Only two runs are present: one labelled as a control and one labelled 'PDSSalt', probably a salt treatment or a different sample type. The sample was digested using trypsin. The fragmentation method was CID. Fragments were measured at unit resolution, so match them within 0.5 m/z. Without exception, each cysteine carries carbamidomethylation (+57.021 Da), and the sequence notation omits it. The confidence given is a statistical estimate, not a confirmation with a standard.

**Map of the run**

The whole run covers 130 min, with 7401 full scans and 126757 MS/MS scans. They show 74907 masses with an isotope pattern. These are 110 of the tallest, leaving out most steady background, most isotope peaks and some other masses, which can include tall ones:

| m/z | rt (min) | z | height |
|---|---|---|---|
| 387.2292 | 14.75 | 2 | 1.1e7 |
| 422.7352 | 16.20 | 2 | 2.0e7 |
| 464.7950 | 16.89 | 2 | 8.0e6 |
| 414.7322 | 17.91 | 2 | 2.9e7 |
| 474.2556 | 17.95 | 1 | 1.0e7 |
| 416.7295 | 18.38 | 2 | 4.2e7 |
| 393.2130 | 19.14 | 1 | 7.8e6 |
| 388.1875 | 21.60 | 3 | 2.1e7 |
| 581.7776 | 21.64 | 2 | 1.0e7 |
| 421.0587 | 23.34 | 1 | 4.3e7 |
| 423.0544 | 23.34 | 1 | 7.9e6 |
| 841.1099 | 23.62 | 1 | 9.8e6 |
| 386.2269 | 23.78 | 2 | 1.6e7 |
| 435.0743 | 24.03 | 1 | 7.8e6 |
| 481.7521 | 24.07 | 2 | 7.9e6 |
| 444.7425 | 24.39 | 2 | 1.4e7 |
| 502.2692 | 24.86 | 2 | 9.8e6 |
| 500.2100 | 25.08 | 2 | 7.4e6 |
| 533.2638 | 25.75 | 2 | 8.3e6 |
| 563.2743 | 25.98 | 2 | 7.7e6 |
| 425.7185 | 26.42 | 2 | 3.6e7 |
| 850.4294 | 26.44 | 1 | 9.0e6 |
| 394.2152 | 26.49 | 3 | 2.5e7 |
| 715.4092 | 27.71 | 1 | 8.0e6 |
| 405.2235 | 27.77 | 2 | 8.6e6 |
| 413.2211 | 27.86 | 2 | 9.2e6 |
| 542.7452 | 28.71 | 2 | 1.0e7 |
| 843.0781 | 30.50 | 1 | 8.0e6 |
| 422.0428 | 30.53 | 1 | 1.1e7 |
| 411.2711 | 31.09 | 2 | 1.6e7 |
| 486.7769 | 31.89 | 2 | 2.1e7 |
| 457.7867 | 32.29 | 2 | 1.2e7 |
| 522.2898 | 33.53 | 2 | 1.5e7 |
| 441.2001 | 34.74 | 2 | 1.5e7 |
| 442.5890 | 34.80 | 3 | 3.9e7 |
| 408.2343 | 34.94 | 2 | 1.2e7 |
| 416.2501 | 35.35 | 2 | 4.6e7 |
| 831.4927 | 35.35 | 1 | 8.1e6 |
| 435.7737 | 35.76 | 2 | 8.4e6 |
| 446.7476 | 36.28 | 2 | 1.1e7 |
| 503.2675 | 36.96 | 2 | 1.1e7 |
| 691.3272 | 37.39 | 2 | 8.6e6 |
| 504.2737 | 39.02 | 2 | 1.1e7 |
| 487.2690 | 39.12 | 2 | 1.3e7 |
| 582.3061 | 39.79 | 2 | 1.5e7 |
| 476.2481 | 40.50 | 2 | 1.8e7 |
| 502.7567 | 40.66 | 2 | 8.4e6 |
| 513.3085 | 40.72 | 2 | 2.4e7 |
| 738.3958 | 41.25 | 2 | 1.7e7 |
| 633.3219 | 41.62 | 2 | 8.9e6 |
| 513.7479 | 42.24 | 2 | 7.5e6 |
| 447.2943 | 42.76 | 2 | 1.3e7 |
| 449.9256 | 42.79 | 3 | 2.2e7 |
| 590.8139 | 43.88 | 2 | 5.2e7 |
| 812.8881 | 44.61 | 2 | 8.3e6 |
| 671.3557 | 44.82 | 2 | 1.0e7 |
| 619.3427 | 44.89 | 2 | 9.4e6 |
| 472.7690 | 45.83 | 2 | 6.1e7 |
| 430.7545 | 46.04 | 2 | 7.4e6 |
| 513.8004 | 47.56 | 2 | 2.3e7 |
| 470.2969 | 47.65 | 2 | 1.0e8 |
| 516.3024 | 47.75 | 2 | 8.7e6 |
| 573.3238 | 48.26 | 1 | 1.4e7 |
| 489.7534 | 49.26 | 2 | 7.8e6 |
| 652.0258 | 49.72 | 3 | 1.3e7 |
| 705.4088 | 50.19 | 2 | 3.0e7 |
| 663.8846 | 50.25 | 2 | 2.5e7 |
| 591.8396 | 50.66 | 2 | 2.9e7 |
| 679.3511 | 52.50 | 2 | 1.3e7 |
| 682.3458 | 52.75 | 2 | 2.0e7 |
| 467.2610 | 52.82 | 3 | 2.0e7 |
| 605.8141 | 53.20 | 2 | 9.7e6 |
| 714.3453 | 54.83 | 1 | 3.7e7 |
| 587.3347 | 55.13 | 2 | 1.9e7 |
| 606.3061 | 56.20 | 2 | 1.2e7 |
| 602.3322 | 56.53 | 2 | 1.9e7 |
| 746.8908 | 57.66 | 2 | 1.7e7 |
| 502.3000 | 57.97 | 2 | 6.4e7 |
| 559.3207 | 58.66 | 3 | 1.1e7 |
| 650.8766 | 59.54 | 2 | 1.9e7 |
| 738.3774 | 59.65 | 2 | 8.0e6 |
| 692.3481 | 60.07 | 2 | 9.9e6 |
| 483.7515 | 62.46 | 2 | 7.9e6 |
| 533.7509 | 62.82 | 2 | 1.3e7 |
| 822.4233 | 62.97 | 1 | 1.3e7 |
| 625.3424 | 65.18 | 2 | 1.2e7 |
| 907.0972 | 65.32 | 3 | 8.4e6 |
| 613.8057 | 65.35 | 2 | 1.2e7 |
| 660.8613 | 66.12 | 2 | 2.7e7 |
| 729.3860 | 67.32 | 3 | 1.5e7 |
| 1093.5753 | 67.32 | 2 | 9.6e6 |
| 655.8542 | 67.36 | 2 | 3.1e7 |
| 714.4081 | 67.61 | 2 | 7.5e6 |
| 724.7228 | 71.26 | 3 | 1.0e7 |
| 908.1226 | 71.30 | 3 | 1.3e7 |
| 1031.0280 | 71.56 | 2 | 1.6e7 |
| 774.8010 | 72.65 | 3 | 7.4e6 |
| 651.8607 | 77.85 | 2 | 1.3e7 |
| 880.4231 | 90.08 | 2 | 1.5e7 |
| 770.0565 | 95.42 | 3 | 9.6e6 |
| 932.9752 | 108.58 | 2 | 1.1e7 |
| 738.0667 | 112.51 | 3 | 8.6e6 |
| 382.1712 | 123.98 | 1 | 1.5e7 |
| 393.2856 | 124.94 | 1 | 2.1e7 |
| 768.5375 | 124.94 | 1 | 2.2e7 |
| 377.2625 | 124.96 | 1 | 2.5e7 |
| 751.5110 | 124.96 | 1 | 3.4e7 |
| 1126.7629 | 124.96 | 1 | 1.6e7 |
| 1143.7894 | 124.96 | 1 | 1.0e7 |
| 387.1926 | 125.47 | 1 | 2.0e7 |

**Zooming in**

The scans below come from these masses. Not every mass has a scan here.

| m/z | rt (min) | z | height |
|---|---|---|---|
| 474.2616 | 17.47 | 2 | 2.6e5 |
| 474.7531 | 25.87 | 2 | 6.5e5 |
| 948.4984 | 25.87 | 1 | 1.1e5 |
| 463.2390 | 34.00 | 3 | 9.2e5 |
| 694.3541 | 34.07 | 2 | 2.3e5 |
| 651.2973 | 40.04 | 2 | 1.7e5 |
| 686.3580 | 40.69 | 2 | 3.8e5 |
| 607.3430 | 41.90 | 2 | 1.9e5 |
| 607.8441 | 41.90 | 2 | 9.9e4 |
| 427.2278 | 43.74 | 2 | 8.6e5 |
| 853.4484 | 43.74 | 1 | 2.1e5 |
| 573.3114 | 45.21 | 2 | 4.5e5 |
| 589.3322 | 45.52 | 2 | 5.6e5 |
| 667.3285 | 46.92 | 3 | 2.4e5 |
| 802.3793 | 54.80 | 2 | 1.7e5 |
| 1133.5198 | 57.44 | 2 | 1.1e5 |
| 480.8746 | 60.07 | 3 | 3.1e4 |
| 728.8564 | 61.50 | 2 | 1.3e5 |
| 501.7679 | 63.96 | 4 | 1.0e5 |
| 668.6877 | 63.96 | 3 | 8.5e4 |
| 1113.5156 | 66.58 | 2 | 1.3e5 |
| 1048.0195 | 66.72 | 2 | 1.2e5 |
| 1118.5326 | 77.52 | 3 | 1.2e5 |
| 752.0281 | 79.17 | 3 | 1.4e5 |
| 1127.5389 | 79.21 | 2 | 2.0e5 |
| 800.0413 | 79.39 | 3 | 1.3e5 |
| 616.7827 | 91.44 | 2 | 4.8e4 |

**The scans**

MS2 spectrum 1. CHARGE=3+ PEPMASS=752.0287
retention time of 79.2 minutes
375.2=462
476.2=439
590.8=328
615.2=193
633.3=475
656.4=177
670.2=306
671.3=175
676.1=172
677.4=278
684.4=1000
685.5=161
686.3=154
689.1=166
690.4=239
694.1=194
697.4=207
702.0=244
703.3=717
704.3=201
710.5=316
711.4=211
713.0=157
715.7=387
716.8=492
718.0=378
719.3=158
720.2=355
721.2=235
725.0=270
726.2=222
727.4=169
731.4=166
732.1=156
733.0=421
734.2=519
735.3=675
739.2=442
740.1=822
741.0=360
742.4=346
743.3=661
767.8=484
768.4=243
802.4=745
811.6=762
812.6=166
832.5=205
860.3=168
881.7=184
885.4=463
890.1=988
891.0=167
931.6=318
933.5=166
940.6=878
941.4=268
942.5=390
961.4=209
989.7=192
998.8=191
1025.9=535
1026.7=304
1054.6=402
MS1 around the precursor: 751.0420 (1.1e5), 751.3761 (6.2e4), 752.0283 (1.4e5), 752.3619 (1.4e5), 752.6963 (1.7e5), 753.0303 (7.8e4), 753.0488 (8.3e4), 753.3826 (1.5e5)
Possible sequences:
  EQLDFSPSGICSMVQVTDLK, 0.99
Labelled peaks:
m/z 890.1: b(16)^2+
m/z 940.6: b(17)^2+
m/z 811.6: y(15)^2+
m/z 802.4: y(7)
m/z 703.3: y(6)
m/z 633.3: b(5)
m/z 885.4: y(16)^2+
m/z 375.2: y(3)
m/z 476.2: y(4)
m/z 1054.6: b(19)^2+
m/z 942.5: y(17)^2+
m/z 720.2: b(6)
m/z 590.8: y(10)^2+
m/z 961.4: b(9)
m/z 704.3: y(6) 13C
m/z 615.2: b(5)-18
m/z 998.8: y(18)^2+
m/z 676.1: y(12)^2+
m/z 933.5: y(8)
m/z 719.3: y(13)^2+

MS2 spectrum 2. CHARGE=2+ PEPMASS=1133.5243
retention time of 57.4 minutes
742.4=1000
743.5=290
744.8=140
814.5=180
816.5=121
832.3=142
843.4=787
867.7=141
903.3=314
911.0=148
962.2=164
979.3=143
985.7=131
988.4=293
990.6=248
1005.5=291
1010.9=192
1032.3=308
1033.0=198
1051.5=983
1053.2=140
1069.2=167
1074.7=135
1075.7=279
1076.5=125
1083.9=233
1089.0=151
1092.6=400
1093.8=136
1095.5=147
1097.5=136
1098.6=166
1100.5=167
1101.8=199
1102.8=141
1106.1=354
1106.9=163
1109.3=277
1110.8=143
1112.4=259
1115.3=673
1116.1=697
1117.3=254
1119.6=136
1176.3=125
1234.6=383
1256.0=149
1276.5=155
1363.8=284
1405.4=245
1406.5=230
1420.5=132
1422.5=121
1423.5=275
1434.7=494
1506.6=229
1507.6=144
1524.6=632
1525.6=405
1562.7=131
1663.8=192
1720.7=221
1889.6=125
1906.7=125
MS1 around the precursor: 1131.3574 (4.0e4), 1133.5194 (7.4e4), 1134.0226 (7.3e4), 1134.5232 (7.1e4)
Possible sequences:
  SDEAAETQAEDEFTPVSVVNK, 0.99
Labelled peaks:
m/z 742.4: y(7)
m/z 843.4: y(8)
m/z 1524.6: b(14)
m/z 1434.7: y(13)
m/z 1525.6: b(14) 13C
m/z 1234.6: y(11)
m/z 903.3: b(9)
m/z 1032.3: b(10) or y(19)^2+
m/z 743.5: y(7) 13C
m/z 1363.8: y(12)
m/z 1423.5: b(13)
m/z 990.6: y(9)
m/z 1506.6: b(14)-18
m/z 1720.7: b(16)
m/z 1663.8: y(15)
m/z 1276.5: b(12)
m/z 832.3: b(8)
m/z 1119.6: y(10)
m/z 1562.7: y(14)
m/z 1906.7: b(18)

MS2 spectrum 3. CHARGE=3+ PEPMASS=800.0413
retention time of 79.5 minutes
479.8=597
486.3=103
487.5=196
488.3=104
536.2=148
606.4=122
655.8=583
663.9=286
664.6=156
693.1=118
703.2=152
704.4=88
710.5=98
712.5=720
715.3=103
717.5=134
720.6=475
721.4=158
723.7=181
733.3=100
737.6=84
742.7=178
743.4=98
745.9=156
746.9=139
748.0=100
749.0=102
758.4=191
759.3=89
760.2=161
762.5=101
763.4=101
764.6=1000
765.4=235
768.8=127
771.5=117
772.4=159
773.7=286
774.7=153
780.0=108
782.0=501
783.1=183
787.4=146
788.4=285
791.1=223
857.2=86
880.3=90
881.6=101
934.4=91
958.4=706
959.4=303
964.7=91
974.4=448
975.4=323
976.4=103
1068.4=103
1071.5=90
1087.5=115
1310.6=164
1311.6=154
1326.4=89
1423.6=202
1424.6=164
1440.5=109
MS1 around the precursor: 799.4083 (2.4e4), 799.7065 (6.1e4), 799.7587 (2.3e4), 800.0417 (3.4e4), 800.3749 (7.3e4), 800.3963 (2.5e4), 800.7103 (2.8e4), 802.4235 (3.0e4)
Possible sequences:
  FLQMSDDNPYVIPEM[+15.9949]DPTLR selected as M+1, 0.55
Labelled peaks:
m/z 712.5: b(12)^2+
m/z 655.8: b(11)^2+
m/z 974.4: y(8)
m/z 975.4: y(8) 13C
m/z 1423.6: b(12)
m/z 1310.6: b(11)
m/z 1424.6: b(12) 13C
m/z 1311.6: b(11) 13C
m/z 606.4: b(10)^2+
m/z 1087.5: y(9)
m/z 486.3: y(4)
m/z 934.4: b(8)-17

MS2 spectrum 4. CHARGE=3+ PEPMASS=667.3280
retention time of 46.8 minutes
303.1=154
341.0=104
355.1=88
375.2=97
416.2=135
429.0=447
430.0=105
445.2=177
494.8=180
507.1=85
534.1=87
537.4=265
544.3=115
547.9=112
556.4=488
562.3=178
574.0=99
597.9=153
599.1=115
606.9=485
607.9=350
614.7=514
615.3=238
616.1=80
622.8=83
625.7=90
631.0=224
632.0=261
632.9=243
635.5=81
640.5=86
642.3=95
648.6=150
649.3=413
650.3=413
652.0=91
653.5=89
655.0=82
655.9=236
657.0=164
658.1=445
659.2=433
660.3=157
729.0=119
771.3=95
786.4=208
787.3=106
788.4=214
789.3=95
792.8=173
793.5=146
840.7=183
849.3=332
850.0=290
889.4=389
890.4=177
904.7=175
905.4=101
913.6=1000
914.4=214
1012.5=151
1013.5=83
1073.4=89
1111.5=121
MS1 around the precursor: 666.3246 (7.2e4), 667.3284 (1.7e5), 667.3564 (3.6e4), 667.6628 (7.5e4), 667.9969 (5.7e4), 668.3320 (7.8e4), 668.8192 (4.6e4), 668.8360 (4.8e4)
Possible sequences:
  AHVSIYDPEVTEDQIQR, 0.99
Labelled peaks:
m/z 913.6: b(16)^2+
m/z 556.4: b(10)^2+
m/z 606.9: b(11)^2+
m/z 889.4: y(7)
m/z 849.3: b(15)^2+
m/z 788.4: y(6)
m/z 786.4: b(7)
m/z 494.8: y(8)^2+
m/z 890.4: y(7) 13C
m/z 792.8: b(14)^2+
m/z 303.1: y(2)
m/z 1012.5: b(9)
m/z 416.2: y(3)
m/z 1111.5: b(10)
m/z 729.0: b(13)^2+
m/z 544.3: y(4)
m/z 787.3: b(7) 13C
m/z 771.3: y(6)-17
m/z 789.3: y(6) 13C
m/z 642.3: y(5)-17
m/z 507.1: b(9)^2+
m/z 1013.5: b(9) 13C

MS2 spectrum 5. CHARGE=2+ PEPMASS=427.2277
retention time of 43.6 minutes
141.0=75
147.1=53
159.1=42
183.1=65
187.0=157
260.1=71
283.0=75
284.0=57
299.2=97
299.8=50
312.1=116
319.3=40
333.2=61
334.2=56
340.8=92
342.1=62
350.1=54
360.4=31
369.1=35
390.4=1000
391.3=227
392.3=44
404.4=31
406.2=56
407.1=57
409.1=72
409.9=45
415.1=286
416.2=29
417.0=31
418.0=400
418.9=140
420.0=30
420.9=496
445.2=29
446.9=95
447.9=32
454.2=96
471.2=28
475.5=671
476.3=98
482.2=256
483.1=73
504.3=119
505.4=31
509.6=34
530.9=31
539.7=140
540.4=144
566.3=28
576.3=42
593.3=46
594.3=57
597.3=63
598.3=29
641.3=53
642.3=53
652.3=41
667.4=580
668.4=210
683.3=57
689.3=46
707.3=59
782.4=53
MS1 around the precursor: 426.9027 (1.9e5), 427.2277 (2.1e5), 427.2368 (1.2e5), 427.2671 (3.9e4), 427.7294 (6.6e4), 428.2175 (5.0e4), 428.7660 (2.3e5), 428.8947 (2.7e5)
Possible sequences:
  ADYLMIK, 0.90
Labelled peaks:
m/z 667.4: y(5)
m/z 418.0: parent-18^2+
m/z 668.4: y(5) 13C
m/z 187.0: b(2)
m/z 504.3: y(4)
m/z 260.1: y(2)
m/z 707.3: b(6)
m/z 594.3: b(5)
m/z 350.1: b(3)
m/z 782.4: y(6)
m/z 147.1: y(1)
m/z 689.3: b(6)-18
m/z 159.1: a(2)
m/z 576.3: b(5)-18
m/z 505.4: y(4) 13C
m/z 445.2: b(4)-18

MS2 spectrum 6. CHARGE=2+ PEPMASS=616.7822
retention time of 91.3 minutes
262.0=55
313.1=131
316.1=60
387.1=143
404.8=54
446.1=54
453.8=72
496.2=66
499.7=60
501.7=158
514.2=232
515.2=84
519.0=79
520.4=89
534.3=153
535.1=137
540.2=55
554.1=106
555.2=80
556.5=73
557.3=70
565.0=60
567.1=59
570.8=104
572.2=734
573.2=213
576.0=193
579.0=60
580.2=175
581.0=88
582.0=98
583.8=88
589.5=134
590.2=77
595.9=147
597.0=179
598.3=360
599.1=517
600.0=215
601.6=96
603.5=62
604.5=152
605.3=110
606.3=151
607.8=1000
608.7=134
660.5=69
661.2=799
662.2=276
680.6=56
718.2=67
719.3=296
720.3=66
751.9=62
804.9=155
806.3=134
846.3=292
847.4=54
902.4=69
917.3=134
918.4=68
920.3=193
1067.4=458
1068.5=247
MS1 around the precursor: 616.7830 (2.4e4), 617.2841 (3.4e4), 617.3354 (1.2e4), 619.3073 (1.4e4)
Possible sequences:
  DSLAGQFSNFF, 0.99
Labelled peaks:
m/z 607.8: parent-18^2+
m/z 661.2: y(5)
m/z 572.2: b(6)
m/z 1067.4: b(10)
m/z 719.3: b(7)
m/z 846.3: y(7)
m/z 662.2: y(5) 13C
m/z 1068.5: b(10) 13C
m/z 514.2: y(4)
m/z 573.2: b(6) 13C
m/z 920.3: b(9)
m/z 387.1: b(4)
m/z 806.3: b(8)
m/z 917.3: y(8)
m/z 313.1: y(2)
m/z 554.1: b(6)-18
m/z 515.2: y(4) 13C
m/z 902.4: b(9)-18
m/z 918.4: y(8) 13C
m/z 720.3: b(7) 13C
m/z 496.2: y(4)-18
m/z 316.1: b(3)
m/z 847.4: y(7) 13C

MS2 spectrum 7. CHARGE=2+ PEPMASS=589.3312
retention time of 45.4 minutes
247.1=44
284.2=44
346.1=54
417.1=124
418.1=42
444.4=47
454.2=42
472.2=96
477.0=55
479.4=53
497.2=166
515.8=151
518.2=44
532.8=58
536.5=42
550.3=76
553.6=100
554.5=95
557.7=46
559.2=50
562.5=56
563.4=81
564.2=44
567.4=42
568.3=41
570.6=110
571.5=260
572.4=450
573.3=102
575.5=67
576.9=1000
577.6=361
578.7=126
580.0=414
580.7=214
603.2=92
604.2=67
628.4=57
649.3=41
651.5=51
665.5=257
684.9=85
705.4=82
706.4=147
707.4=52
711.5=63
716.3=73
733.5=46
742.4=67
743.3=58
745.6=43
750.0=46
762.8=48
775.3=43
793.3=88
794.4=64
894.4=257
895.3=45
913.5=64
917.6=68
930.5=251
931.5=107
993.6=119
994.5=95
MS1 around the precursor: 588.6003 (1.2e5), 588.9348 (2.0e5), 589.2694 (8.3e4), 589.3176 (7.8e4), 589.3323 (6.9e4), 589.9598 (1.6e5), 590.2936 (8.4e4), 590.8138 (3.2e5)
Possible sequences:
  ALVTSGVFAAGGK, 0.99
Labelled peaks:
m/z 580.0: parent-18^2+
m/z 894.4: y(10)
m/z 497.2: y(11)^2+
m/z 706.4: y(8)
m/z 993.6: y(11)
m/z 472.2: b(5)
m/z 994.5: y(11) 13C
m/z 793.3: y(9)
m/z 550.3: y(6)
m/z 917.6: b(10)
m/z 628.4: b(7)
m/z 707.4: y(8) 13C
m/z 444.4: a(5)
m/z 895.3: y(10) 13C
m/z 284.2: b(3)
m/z 454.2: b(5)-18
m/z 649.3: y(7)

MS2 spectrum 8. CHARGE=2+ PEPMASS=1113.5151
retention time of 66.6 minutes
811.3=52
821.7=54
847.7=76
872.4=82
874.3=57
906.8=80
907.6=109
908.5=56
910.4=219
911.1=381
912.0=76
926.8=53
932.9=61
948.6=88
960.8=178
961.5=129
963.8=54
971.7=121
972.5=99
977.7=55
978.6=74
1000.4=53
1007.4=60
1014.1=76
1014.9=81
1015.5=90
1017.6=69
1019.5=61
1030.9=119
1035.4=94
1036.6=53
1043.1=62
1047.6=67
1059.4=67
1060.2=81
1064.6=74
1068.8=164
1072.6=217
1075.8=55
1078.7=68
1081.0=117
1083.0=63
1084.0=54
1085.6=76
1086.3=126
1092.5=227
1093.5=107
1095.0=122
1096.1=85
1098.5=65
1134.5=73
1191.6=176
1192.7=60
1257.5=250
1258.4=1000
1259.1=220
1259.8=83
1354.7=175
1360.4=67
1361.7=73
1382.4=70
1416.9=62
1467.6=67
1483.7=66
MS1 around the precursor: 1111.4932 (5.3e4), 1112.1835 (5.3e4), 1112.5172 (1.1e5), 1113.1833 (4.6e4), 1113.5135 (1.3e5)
Possible sequences:
  SQGDLEELYVMNDGISGEAAK, 0.90
Labelled peaks:
m/z 911.1: y(17)-18^2+
m/z 1092.5: y(11)
m/z 1191.6: y(12)
m/z 1354.7: y(13)
m/z 961.5: y(10)
m/z 1093.5: y(11) 13C
m/z 1035.4: b(9)
m/z 872.4: b(8)
m/z 1134.5: b(10)
m/z 1361.7: b(12)-18
m/z 1017.6: b(9)-18
m/z 1007.4: a(9)
m/z 1192.7: y(12) 13C
m/z 1036.6: b(9) 13C

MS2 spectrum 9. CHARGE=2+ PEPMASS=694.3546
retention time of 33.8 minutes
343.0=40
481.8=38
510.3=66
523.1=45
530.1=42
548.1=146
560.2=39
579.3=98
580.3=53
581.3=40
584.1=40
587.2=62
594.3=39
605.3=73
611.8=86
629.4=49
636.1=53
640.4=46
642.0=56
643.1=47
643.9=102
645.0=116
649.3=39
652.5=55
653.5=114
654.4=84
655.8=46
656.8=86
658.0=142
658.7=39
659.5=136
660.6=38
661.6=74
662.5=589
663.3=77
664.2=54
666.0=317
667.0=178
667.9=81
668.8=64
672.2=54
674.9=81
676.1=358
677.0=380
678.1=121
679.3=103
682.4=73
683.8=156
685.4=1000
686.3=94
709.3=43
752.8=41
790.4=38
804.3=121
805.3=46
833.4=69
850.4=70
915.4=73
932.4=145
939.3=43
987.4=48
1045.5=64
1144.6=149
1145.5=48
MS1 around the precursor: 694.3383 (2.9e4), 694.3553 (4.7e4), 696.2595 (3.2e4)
Possible sequences:
  ASALIQHEFM[+15.9949]PK, 0.99
Labelled peaks:
m/z 685.4: parent-18^2+
m/z 1144.6: b(10)
m/z 932.4: y(7)
m/z 804.3: y(6)
m/z 915.4: y(7)-17
m/z 850.4: b(8)
m/z 833.4: b(8)-17
m/z 1045.5: y(8)
m/z 1145.5: b(10) 13C
m/z 805.3: y(6) 13C
m/z 343.0: b(4)
m/z 649.3: y(5)-18

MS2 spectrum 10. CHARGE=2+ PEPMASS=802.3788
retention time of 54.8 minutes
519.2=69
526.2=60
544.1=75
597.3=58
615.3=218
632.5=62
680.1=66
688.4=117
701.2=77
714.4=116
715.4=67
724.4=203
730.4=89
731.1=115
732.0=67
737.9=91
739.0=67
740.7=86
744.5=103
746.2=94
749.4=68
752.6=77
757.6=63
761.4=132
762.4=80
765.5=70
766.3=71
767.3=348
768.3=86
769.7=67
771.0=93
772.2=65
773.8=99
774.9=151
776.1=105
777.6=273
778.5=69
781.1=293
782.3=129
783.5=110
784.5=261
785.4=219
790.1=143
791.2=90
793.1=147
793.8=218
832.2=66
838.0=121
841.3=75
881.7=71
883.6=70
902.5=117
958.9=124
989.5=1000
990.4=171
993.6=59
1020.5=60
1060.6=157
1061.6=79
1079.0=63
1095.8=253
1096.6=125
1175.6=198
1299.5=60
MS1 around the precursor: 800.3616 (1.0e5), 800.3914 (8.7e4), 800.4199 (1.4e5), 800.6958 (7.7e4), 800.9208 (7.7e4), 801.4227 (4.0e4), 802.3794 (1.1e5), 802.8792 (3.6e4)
Possible sequences:
  LDAEDAPMEIDVSAK, 0.99
Labelled peaks:
m/z 989.5: y(9)
m/z 615.3: b(6) or y(6)-17
m/z 1175.6: y(11)
m/z 990.4: y(9) 13C
m/z 1060.6: y(10)
m/z 761.4: y(7)
m/z 688.4: y(13)^2+
m/z 762.4: y(7) 13C
m/z 1061.6: y(10) 13C
m/z 544.1: b(5)
m/z 519.2: y(5)
m/z 632.5: y(6)
m/z 526.2: b(5)-18
m/z 1299.5: b(12)
m/z 597.3: b(6)-18

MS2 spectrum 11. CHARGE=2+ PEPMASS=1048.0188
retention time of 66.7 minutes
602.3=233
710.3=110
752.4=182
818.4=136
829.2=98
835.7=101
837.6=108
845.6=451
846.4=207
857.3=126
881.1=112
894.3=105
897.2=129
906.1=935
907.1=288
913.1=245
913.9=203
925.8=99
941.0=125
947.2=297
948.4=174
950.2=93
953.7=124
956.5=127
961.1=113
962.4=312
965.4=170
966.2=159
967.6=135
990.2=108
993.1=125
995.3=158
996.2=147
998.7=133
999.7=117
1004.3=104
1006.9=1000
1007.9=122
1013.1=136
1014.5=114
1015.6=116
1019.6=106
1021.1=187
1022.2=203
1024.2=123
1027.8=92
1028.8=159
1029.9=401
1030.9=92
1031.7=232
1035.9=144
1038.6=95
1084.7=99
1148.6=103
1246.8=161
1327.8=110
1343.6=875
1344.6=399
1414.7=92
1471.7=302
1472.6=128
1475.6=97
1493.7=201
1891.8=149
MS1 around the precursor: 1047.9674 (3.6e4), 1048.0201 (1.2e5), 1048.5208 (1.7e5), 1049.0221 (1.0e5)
Possible sequences:
  GNLPLEGAPTVVESEPWDGK, 0.99
Labelled peaks:
m/z 906.1: y(17)^2+
m/z 1343.6: y(12)
m/z 1344.6: y(12) 13C
m/z 962.4: y(18)^2+
m/z 1471.7: y(14)
m/z 602.3: y(5)
m/z 1493.7: b(15)
m/z 752.4: b(8)
m/z 1891.8: b(18)
m/z 818.4: y(7)
m/z 1472.6: y(14) 13C
m/z 1019.6: y(19)^2+
m/z 1148.6: b(12)
m/z 1475.6: b(15)-18
m/z 1414.7: y(13)

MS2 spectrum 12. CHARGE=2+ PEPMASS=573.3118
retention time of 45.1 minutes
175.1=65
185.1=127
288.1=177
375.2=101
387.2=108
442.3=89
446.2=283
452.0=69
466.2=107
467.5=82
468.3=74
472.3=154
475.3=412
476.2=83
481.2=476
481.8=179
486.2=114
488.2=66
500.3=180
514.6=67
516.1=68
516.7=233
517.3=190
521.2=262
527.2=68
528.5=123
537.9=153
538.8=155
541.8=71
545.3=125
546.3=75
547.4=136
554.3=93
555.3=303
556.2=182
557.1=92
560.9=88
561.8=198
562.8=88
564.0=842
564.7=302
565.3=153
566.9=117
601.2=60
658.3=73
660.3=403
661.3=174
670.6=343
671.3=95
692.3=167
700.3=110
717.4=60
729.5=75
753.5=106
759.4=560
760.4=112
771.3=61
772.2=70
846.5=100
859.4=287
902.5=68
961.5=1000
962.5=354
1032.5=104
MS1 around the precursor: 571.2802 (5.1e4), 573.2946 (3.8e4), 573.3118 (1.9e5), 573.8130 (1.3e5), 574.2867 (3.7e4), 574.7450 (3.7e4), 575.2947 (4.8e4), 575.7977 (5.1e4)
Possible sequences:
  LAN[+0.9840]SVDVASLR, 0.99
Labelled peaks:
m/z 961.5: y(9)
m/z 564.0: parent-18^2+
m/z 759.4: y(7)
m/z 481.2: y(9)^2+
m/z 660.3: y(6)
m/z 962.5: y(9) 13C
m/z 446.2: y(4)
m/z 516.7: y(10)^2+
m/z 288.1: y(2)
m/z 661.3: y(6) 13C
m/z 185.1: b(2)
m/z 545.3: y(5)
m/z 486.2: b(5)
m/z 760.4: y(7) 13C
m/z 700.3: b(7)
m/z 387.2: b(4)
m/z 1032.5: y(10)
m/z 375.2: y(3)
m/z 846.5: y(8)
m/z 527.2: y(5)-18
m/z 175.1: y(1)
m/z 771.3: b(8)
m/z 601.2: b(6)

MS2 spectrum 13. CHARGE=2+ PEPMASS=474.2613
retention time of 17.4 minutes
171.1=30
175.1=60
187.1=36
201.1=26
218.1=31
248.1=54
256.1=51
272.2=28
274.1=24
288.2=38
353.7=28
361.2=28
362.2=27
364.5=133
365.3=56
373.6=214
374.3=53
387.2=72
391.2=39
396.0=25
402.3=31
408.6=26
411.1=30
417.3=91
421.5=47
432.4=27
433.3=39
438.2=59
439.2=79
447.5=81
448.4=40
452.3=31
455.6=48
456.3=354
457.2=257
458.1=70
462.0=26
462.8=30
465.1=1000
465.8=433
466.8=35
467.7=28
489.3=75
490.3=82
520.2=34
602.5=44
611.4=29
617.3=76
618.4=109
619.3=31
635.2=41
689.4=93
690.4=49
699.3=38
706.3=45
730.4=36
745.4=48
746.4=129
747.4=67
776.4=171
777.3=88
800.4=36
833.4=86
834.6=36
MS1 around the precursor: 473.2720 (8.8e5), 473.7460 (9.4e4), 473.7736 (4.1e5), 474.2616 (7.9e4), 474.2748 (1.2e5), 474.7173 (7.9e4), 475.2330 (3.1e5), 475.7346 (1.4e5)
Possible sequences:
  NGSSTVAIAK, 0.99
Labelled peaks:
m/z 465.1: parent-18^2+
m/z 776.4: y(8)
m/z 689.4: y(7)
m/z 417.3: y(9)^2+
m/z 777.3: y(8) 13C
m/z 833.4: y(9)
m/z 617.3: b(7)
m/z 690.4: y(7) 13C
m/z 730.4: b(8)
m/z 834.6: y(9) 13C
m/z 218.1: y(2)
m/z 402.3: y(4)
m/z 201.1: y(2)-17

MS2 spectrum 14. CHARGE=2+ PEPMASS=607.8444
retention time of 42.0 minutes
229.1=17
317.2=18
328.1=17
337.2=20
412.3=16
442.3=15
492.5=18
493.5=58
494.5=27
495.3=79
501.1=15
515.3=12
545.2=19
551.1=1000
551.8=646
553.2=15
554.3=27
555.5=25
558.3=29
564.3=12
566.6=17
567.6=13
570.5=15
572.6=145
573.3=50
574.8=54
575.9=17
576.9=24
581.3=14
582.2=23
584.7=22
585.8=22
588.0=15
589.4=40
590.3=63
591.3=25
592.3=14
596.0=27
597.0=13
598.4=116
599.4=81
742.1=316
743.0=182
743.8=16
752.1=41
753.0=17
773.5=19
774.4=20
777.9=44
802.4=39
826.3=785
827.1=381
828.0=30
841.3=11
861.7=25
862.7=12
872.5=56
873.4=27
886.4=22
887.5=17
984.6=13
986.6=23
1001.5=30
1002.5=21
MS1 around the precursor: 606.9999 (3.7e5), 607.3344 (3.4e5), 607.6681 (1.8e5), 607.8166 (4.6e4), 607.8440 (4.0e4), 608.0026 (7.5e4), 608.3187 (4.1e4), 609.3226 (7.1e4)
Possible sequences:
  DIVIIAADQTR, 0.25
Labelled peaks:
m/z 598.4: parent-18^2+
m/z 590.3: y(5)
m/z 554.3: b(5)
m/z 591.3: y(5) 13C
m/z 986.6: y(9)
m/z 774.4: y(7)

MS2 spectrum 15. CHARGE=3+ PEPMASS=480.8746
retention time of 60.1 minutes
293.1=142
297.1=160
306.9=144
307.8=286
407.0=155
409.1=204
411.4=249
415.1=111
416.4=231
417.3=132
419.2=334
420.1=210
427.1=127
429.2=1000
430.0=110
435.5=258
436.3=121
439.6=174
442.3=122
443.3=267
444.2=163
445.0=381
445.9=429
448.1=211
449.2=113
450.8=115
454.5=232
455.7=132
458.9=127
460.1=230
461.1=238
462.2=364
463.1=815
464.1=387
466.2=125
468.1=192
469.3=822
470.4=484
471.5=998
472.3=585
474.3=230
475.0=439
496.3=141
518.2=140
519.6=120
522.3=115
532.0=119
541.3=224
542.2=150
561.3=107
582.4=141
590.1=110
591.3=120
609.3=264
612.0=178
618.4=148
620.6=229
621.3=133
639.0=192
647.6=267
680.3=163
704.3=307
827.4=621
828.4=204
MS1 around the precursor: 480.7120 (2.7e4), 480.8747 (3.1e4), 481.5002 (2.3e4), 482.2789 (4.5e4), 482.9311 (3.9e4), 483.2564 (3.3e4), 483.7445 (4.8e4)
Possible sequences: no reliable match

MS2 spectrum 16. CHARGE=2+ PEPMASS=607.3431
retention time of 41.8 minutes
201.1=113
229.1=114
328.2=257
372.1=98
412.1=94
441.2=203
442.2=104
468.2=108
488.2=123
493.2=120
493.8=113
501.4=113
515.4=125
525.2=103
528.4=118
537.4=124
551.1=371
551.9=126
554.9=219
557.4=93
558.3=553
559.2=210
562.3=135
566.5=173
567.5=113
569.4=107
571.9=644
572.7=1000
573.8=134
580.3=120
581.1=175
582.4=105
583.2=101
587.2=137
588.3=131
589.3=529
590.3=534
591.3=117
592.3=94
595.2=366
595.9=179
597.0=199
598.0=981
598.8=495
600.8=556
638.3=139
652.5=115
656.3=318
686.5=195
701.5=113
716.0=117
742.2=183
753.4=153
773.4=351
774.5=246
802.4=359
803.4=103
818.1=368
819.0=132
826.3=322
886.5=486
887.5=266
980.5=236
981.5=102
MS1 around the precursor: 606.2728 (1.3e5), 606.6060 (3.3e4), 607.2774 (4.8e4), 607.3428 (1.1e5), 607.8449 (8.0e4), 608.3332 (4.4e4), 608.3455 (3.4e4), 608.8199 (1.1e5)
Possible sequences:
  DLVLSQPVQSK, 0.99
Labelled peaks:
m/z 598.0: parent-18^2+
m/z 558.3: y(5)
m/z 886.5: y(8)
m/z 773.4: y(7)
m/z 656.3: b(6)
m/z 887.5: y(8) 13C
m/z 328.2: b(3)
m/z 980.5: b(9)
m/z 559.2: y(5) 13C
m/z 441.2: b(4)
m/z 753.4: b(7)
m/z 638.3: b(6)-18
m/z 528.4: b(5)
m/z 229.1: b(2)
m/z 201.1: a(2)
m/z 981.5: b(9) 13C

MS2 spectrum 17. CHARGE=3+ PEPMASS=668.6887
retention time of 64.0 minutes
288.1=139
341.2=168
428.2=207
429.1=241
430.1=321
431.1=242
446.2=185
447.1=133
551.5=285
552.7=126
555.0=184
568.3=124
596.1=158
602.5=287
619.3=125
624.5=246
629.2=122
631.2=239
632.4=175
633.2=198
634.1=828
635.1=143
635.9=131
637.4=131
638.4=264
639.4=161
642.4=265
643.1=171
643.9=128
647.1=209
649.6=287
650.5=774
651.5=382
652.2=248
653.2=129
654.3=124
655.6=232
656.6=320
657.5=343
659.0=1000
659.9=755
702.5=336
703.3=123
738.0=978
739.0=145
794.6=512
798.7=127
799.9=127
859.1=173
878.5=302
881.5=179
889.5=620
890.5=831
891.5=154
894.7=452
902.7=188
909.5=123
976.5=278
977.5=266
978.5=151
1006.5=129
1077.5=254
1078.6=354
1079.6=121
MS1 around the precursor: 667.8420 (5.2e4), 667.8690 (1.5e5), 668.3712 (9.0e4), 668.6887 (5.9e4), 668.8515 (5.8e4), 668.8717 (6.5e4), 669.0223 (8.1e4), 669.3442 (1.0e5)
Possible sequences:
  TDAEIATVLSHEIGHAIAR, 0.99
Labelled peaks:
m/z 738.0: y(14)^2+
m/z 794.6: y(15)^2+
m/z 894.7: y(17)^2+
m/z 702.5: y(13)^2+ or b(7)
m/z 430.1: y(4)
m/z 602.5: y(11)^2+
m/z 652.2: y(12)^2+
m/z 624.5: y(6)
m/z 859.1: y(16)^2+
m/z 341.2: y(3)-18
m/z 288.1: b(3)

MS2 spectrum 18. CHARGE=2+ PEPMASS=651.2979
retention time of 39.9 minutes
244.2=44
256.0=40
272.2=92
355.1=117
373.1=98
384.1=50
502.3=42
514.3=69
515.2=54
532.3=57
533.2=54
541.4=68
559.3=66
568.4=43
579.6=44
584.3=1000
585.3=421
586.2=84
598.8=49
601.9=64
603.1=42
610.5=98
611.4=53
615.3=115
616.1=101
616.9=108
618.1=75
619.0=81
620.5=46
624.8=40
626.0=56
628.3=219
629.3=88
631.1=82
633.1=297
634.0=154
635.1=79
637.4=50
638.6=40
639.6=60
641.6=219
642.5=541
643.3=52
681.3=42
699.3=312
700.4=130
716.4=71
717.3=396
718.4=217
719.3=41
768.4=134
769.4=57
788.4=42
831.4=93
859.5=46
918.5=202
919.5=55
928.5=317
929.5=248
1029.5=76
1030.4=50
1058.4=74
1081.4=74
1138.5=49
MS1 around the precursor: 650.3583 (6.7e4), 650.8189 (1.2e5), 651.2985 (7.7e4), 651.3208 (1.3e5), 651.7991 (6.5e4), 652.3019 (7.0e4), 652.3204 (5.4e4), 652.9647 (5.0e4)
Possible sequences:
  YGYSDTLEEPK, 0.99
Labelled peaks:
m/z 642.5: parent-18^2+
m/z 699.3: y(6)-17
m/z 918.5: y(8)
m/z 700.4: y(6)-17 13C
m/z 615.3: y(5)
m/z 373.1: y(3)
m/z 831.4: y(7)
m/z 586.2: b(5)
m/z 1058.4: b(9)
m/z 716.4: y(6)
m/z 541.4: y(9)^2+
m/z 919.5: y(8) 13C
m/z 384.1: b(3)
m/z 1138.5: y(10)
m/z 244.2: y(2)
m/z 502.3: y(4)

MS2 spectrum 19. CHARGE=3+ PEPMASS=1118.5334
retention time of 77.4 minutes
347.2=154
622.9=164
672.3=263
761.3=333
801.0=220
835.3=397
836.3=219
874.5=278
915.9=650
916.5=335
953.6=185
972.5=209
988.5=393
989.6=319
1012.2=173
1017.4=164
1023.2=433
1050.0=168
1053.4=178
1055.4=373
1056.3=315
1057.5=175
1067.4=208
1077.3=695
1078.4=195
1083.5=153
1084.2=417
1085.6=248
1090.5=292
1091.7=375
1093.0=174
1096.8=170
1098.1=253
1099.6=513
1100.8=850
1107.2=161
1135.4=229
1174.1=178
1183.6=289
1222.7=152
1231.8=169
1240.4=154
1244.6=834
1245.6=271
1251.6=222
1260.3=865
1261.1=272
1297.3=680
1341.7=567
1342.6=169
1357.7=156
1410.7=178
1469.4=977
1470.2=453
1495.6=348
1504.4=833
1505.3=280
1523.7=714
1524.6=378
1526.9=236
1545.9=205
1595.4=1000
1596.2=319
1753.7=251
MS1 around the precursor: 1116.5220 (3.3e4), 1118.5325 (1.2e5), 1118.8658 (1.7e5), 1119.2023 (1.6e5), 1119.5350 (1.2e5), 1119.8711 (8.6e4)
Possible sequences:
  STLDPSAYGDQSSTITEDQIQQNLEDGLTVK, 0.99
Labelled peaks:
m/z 1595.4: b(30)-18^2+
m/z 1469.4: y(27)^2+
m/z 1260.3: y(23)^2+
m/z 1244.6: y(11)
m/z 1504.4: b(28)^2+
m/z 1523.7: b(15)
m/z 1297.3: b(24)^2+
m/z 915.9: y(16)^2+
m/z 1341.7: y(24)^2+
m/z 1023.2: y(18)^2+
m/z 835.3: b(8)
m/z 988.5: y(9)
m/z 1524.6: b(15) 13C
m/z 1055.4: b(20)^2+
m/z 761.3: y(7)
m/z 1183.6: b(22)^2+
m/z 874.5: y(8)
m/z 1245.6: y(11) 13C
m/z 672.3: b(7)
m/z 1753.7: b(17)
m/z 1526.9: y(28)^2+
m/z 1135.4: b(11)
m/z 801.0: y(14)^2+
m/z 836.3: b(8) 13C
m/z 972.5: y(17)^2+
m/z 1545.9: b(29)-18^2+
m/z 1174.1: y(21)^2+
m/z 1231.8: y(22)^2+ or b(23)-18^2+
m/z 622.9: y(11)^2+
m/z 1357.7: y(12)
m/z 347.2: y(3)
m/z 1240.4: b(23)^2+
m/z 1222.7: y(22)-18^2+

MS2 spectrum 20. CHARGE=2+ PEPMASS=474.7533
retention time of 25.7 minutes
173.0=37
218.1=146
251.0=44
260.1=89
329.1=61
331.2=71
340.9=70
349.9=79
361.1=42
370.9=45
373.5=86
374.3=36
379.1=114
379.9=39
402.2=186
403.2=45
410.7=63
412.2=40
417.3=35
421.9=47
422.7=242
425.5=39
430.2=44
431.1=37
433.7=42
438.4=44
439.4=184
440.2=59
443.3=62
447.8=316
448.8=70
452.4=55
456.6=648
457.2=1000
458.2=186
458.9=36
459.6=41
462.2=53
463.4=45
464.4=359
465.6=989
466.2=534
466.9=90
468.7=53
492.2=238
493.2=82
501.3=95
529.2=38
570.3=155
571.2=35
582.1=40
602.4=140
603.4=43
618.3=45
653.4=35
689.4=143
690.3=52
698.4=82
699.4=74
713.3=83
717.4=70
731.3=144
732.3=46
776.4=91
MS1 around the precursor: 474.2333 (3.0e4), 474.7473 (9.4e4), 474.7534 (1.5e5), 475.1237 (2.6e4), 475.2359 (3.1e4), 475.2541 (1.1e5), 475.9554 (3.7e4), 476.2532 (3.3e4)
Compared with scan 13, the neutral mass is about 0.98 Da heavier. Recurring here: scan 13's y(2), y(4), y(7) and y(8).
Possible sequences:
  N[+0.9840]GSSTVAIAK, 0.99
Labelled peaks:
m/z 465.6: parent-18^2+
m/z 402.2: y(4)
m/z 218.1: y(2)
m/z 731.3: b(8)
m/z 689.4: y(7)
m/z 602.4: y(6)
m/z 501.3: y(5)
m/z 776.4: y(8)
m/z 260.1: b(3)
m/z 713.3: b(8)-18
m/z 331.2: y(3)
m/z 329.1: b(4)-18
m/z 690.3: y(7) 13C
m/z 732.3: b(8) 13C
m/z 618.3: b(7)
m/z 403.2: y(4) 13C
m/z 430.2: b(5)-18
m/z 603.4: y(6) 13C
m/z 529.2: b(6)-18
m/z 173.0: b(2)

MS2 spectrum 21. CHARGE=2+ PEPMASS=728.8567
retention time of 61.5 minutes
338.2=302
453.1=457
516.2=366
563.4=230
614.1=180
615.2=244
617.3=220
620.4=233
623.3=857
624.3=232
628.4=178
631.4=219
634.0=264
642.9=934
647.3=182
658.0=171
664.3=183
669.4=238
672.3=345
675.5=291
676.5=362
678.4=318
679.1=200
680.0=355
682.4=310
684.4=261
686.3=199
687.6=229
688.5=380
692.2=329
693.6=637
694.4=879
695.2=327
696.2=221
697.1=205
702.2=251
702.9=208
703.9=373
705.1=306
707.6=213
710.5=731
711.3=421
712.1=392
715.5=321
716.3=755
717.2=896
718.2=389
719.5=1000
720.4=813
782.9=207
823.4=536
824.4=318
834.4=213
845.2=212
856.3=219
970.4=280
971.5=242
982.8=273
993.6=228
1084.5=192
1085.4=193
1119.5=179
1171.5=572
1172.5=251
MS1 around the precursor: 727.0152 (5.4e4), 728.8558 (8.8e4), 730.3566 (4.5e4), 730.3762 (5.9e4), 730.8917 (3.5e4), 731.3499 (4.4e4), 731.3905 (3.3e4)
Possible sequences:
  TALSNFEAGLDYR, 0.99
Labelled peaks:
m/z 642.9: y(11)^2+
m/z 694.4: y(6)
m/z 623.3: y(5)
m/z 1171.5: y(10)
m/z 823.4: y(7)
m/z 453.1: y(3)
m/z 695.2: y(6) 13C
m/z 824.4: y(7) 13C
m/z 678.4: y(12)^2+
m/z 338.2: y(2)
m/z 970.4: y(8)
m/z 1172.5: y(10) 13C
m/z 624.3: y(5) 13C
m/z 617.3: b(6)-17
m/z 834.4: b(8)
m/z 1084.5: y(9)
m/z 1119.5: b(11)

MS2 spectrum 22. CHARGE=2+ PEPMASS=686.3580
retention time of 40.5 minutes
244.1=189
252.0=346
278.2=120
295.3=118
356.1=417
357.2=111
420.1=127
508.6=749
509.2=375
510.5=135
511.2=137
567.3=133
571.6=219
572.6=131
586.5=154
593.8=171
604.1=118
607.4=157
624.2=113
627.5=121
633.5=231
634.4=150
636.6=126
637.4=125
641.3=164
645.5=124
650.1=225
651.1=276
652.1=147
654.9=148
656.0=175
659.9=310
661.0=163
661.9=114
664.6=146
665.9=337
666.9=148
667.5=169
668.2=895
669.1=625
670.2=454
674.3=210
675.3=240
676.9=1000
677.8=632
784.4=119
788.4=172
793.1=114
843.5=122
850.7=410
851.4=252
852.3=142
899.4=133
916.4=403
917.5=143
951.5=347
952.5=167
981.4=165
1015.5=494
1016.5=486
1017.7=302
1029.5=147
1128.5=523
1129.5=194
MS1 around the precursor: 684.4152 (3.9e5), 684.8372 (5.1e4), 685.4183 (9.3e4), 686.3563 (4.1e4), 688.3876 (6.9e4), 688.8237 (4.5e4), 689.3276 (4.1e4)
Relative to scan 9, this peptide measures about 15.99 Da lighter. Moved by the same mass: scan 9's b(10) to 1128.5, y(6) to 788.4, y(7) to 916.4, y(8) to 1029.5.
Possible sequences:
  ASALIQHEFMPK, 0.99
Labelled peaks:
m/z 676.9: parent-18^2+
m/z 1128.5: b(10)
m/z 916.4: y(7)
m/z 651.1: y(11)^2+ or y(5)
m/z 1129.5: b(10) 13C
m/z 244.1: y(2)
m/z 788.4: y(6)
m/z 607.4: y(10)^2+
m/z 1029.5: y(8)
m/z 917.5: y(7) 13C
m/z 899.4: y(7)-17
m/z 567.3: b(6)-17

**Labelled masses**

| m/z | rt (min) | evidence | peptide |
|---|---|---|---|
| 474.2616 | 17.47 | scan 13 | NGSSTVAIAK |
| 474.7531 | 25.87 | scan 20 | N[+0.9840]GSSTVAIAK |
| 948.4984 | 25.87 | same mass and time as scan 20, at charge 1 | N[+0.9840]GSSTVAIAK |
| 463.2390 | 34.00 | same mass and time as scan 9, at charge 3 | ASALIQHEFM[+15.9949]PK |
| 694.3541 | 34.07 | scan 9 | ASALIQHEFM[+15.9949]PK |
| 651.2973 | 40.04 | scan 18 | YGYSDTLEEPK |
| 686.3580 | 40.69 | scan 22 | ASALIQHEFMPK |
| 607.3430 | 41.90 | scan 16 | DLVLSQPVQSK |
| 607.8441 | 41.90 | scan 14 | DIVIIAADQTR (only a guess) |
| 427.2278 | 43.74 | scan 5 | ADYLMIK |
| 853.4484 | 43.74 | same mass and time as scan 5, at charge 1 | ADYLMIK |
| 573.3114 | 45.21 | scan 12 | LAN[+0.9840]SVDVASLR |
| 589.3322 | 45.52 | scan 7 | ALVTSGVFAAGGK |
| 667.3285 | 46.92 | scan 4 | AHVSIYDPEVTEDQIQR |
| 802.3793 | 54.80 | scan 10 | LDAEDAPMEIDVSAK |
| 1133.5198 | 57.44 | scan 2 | SDEAAETQAEDEFTPVSVVNK |
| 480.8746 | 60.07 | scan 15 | unknown |
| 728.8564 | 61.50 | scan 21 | TALSNFEAGLDYR |
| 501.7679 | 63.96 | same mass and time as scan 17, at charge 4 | TDAEIATVLSHEIGHAIAR |
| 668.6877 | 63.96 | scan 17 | TDAEIATVLSHEIGHAIAR |
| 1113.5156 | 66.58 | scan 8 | SQGDLEELYVMNDGISGEAAK |
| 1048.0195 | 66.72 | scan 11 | GNLPLEGAPTVVESEPWDGK |
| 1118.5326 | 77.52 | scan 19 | STLDPSAYGDQSSTITEDQIQQNLEDGLTVK |
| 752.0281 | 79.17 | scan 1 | EQLDFSPSGICSMVQVTDLK |
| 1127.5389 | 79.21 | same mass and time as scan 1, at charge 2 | EQLDFSPSGICSMVQVTDLK |
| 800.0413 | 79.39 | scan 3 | FLQMSDDNPYVIPEM[+15.9949]DPTLR selected as M+1 (uncertain) |
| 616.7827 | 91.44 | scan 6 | DSLAGQFSNFF |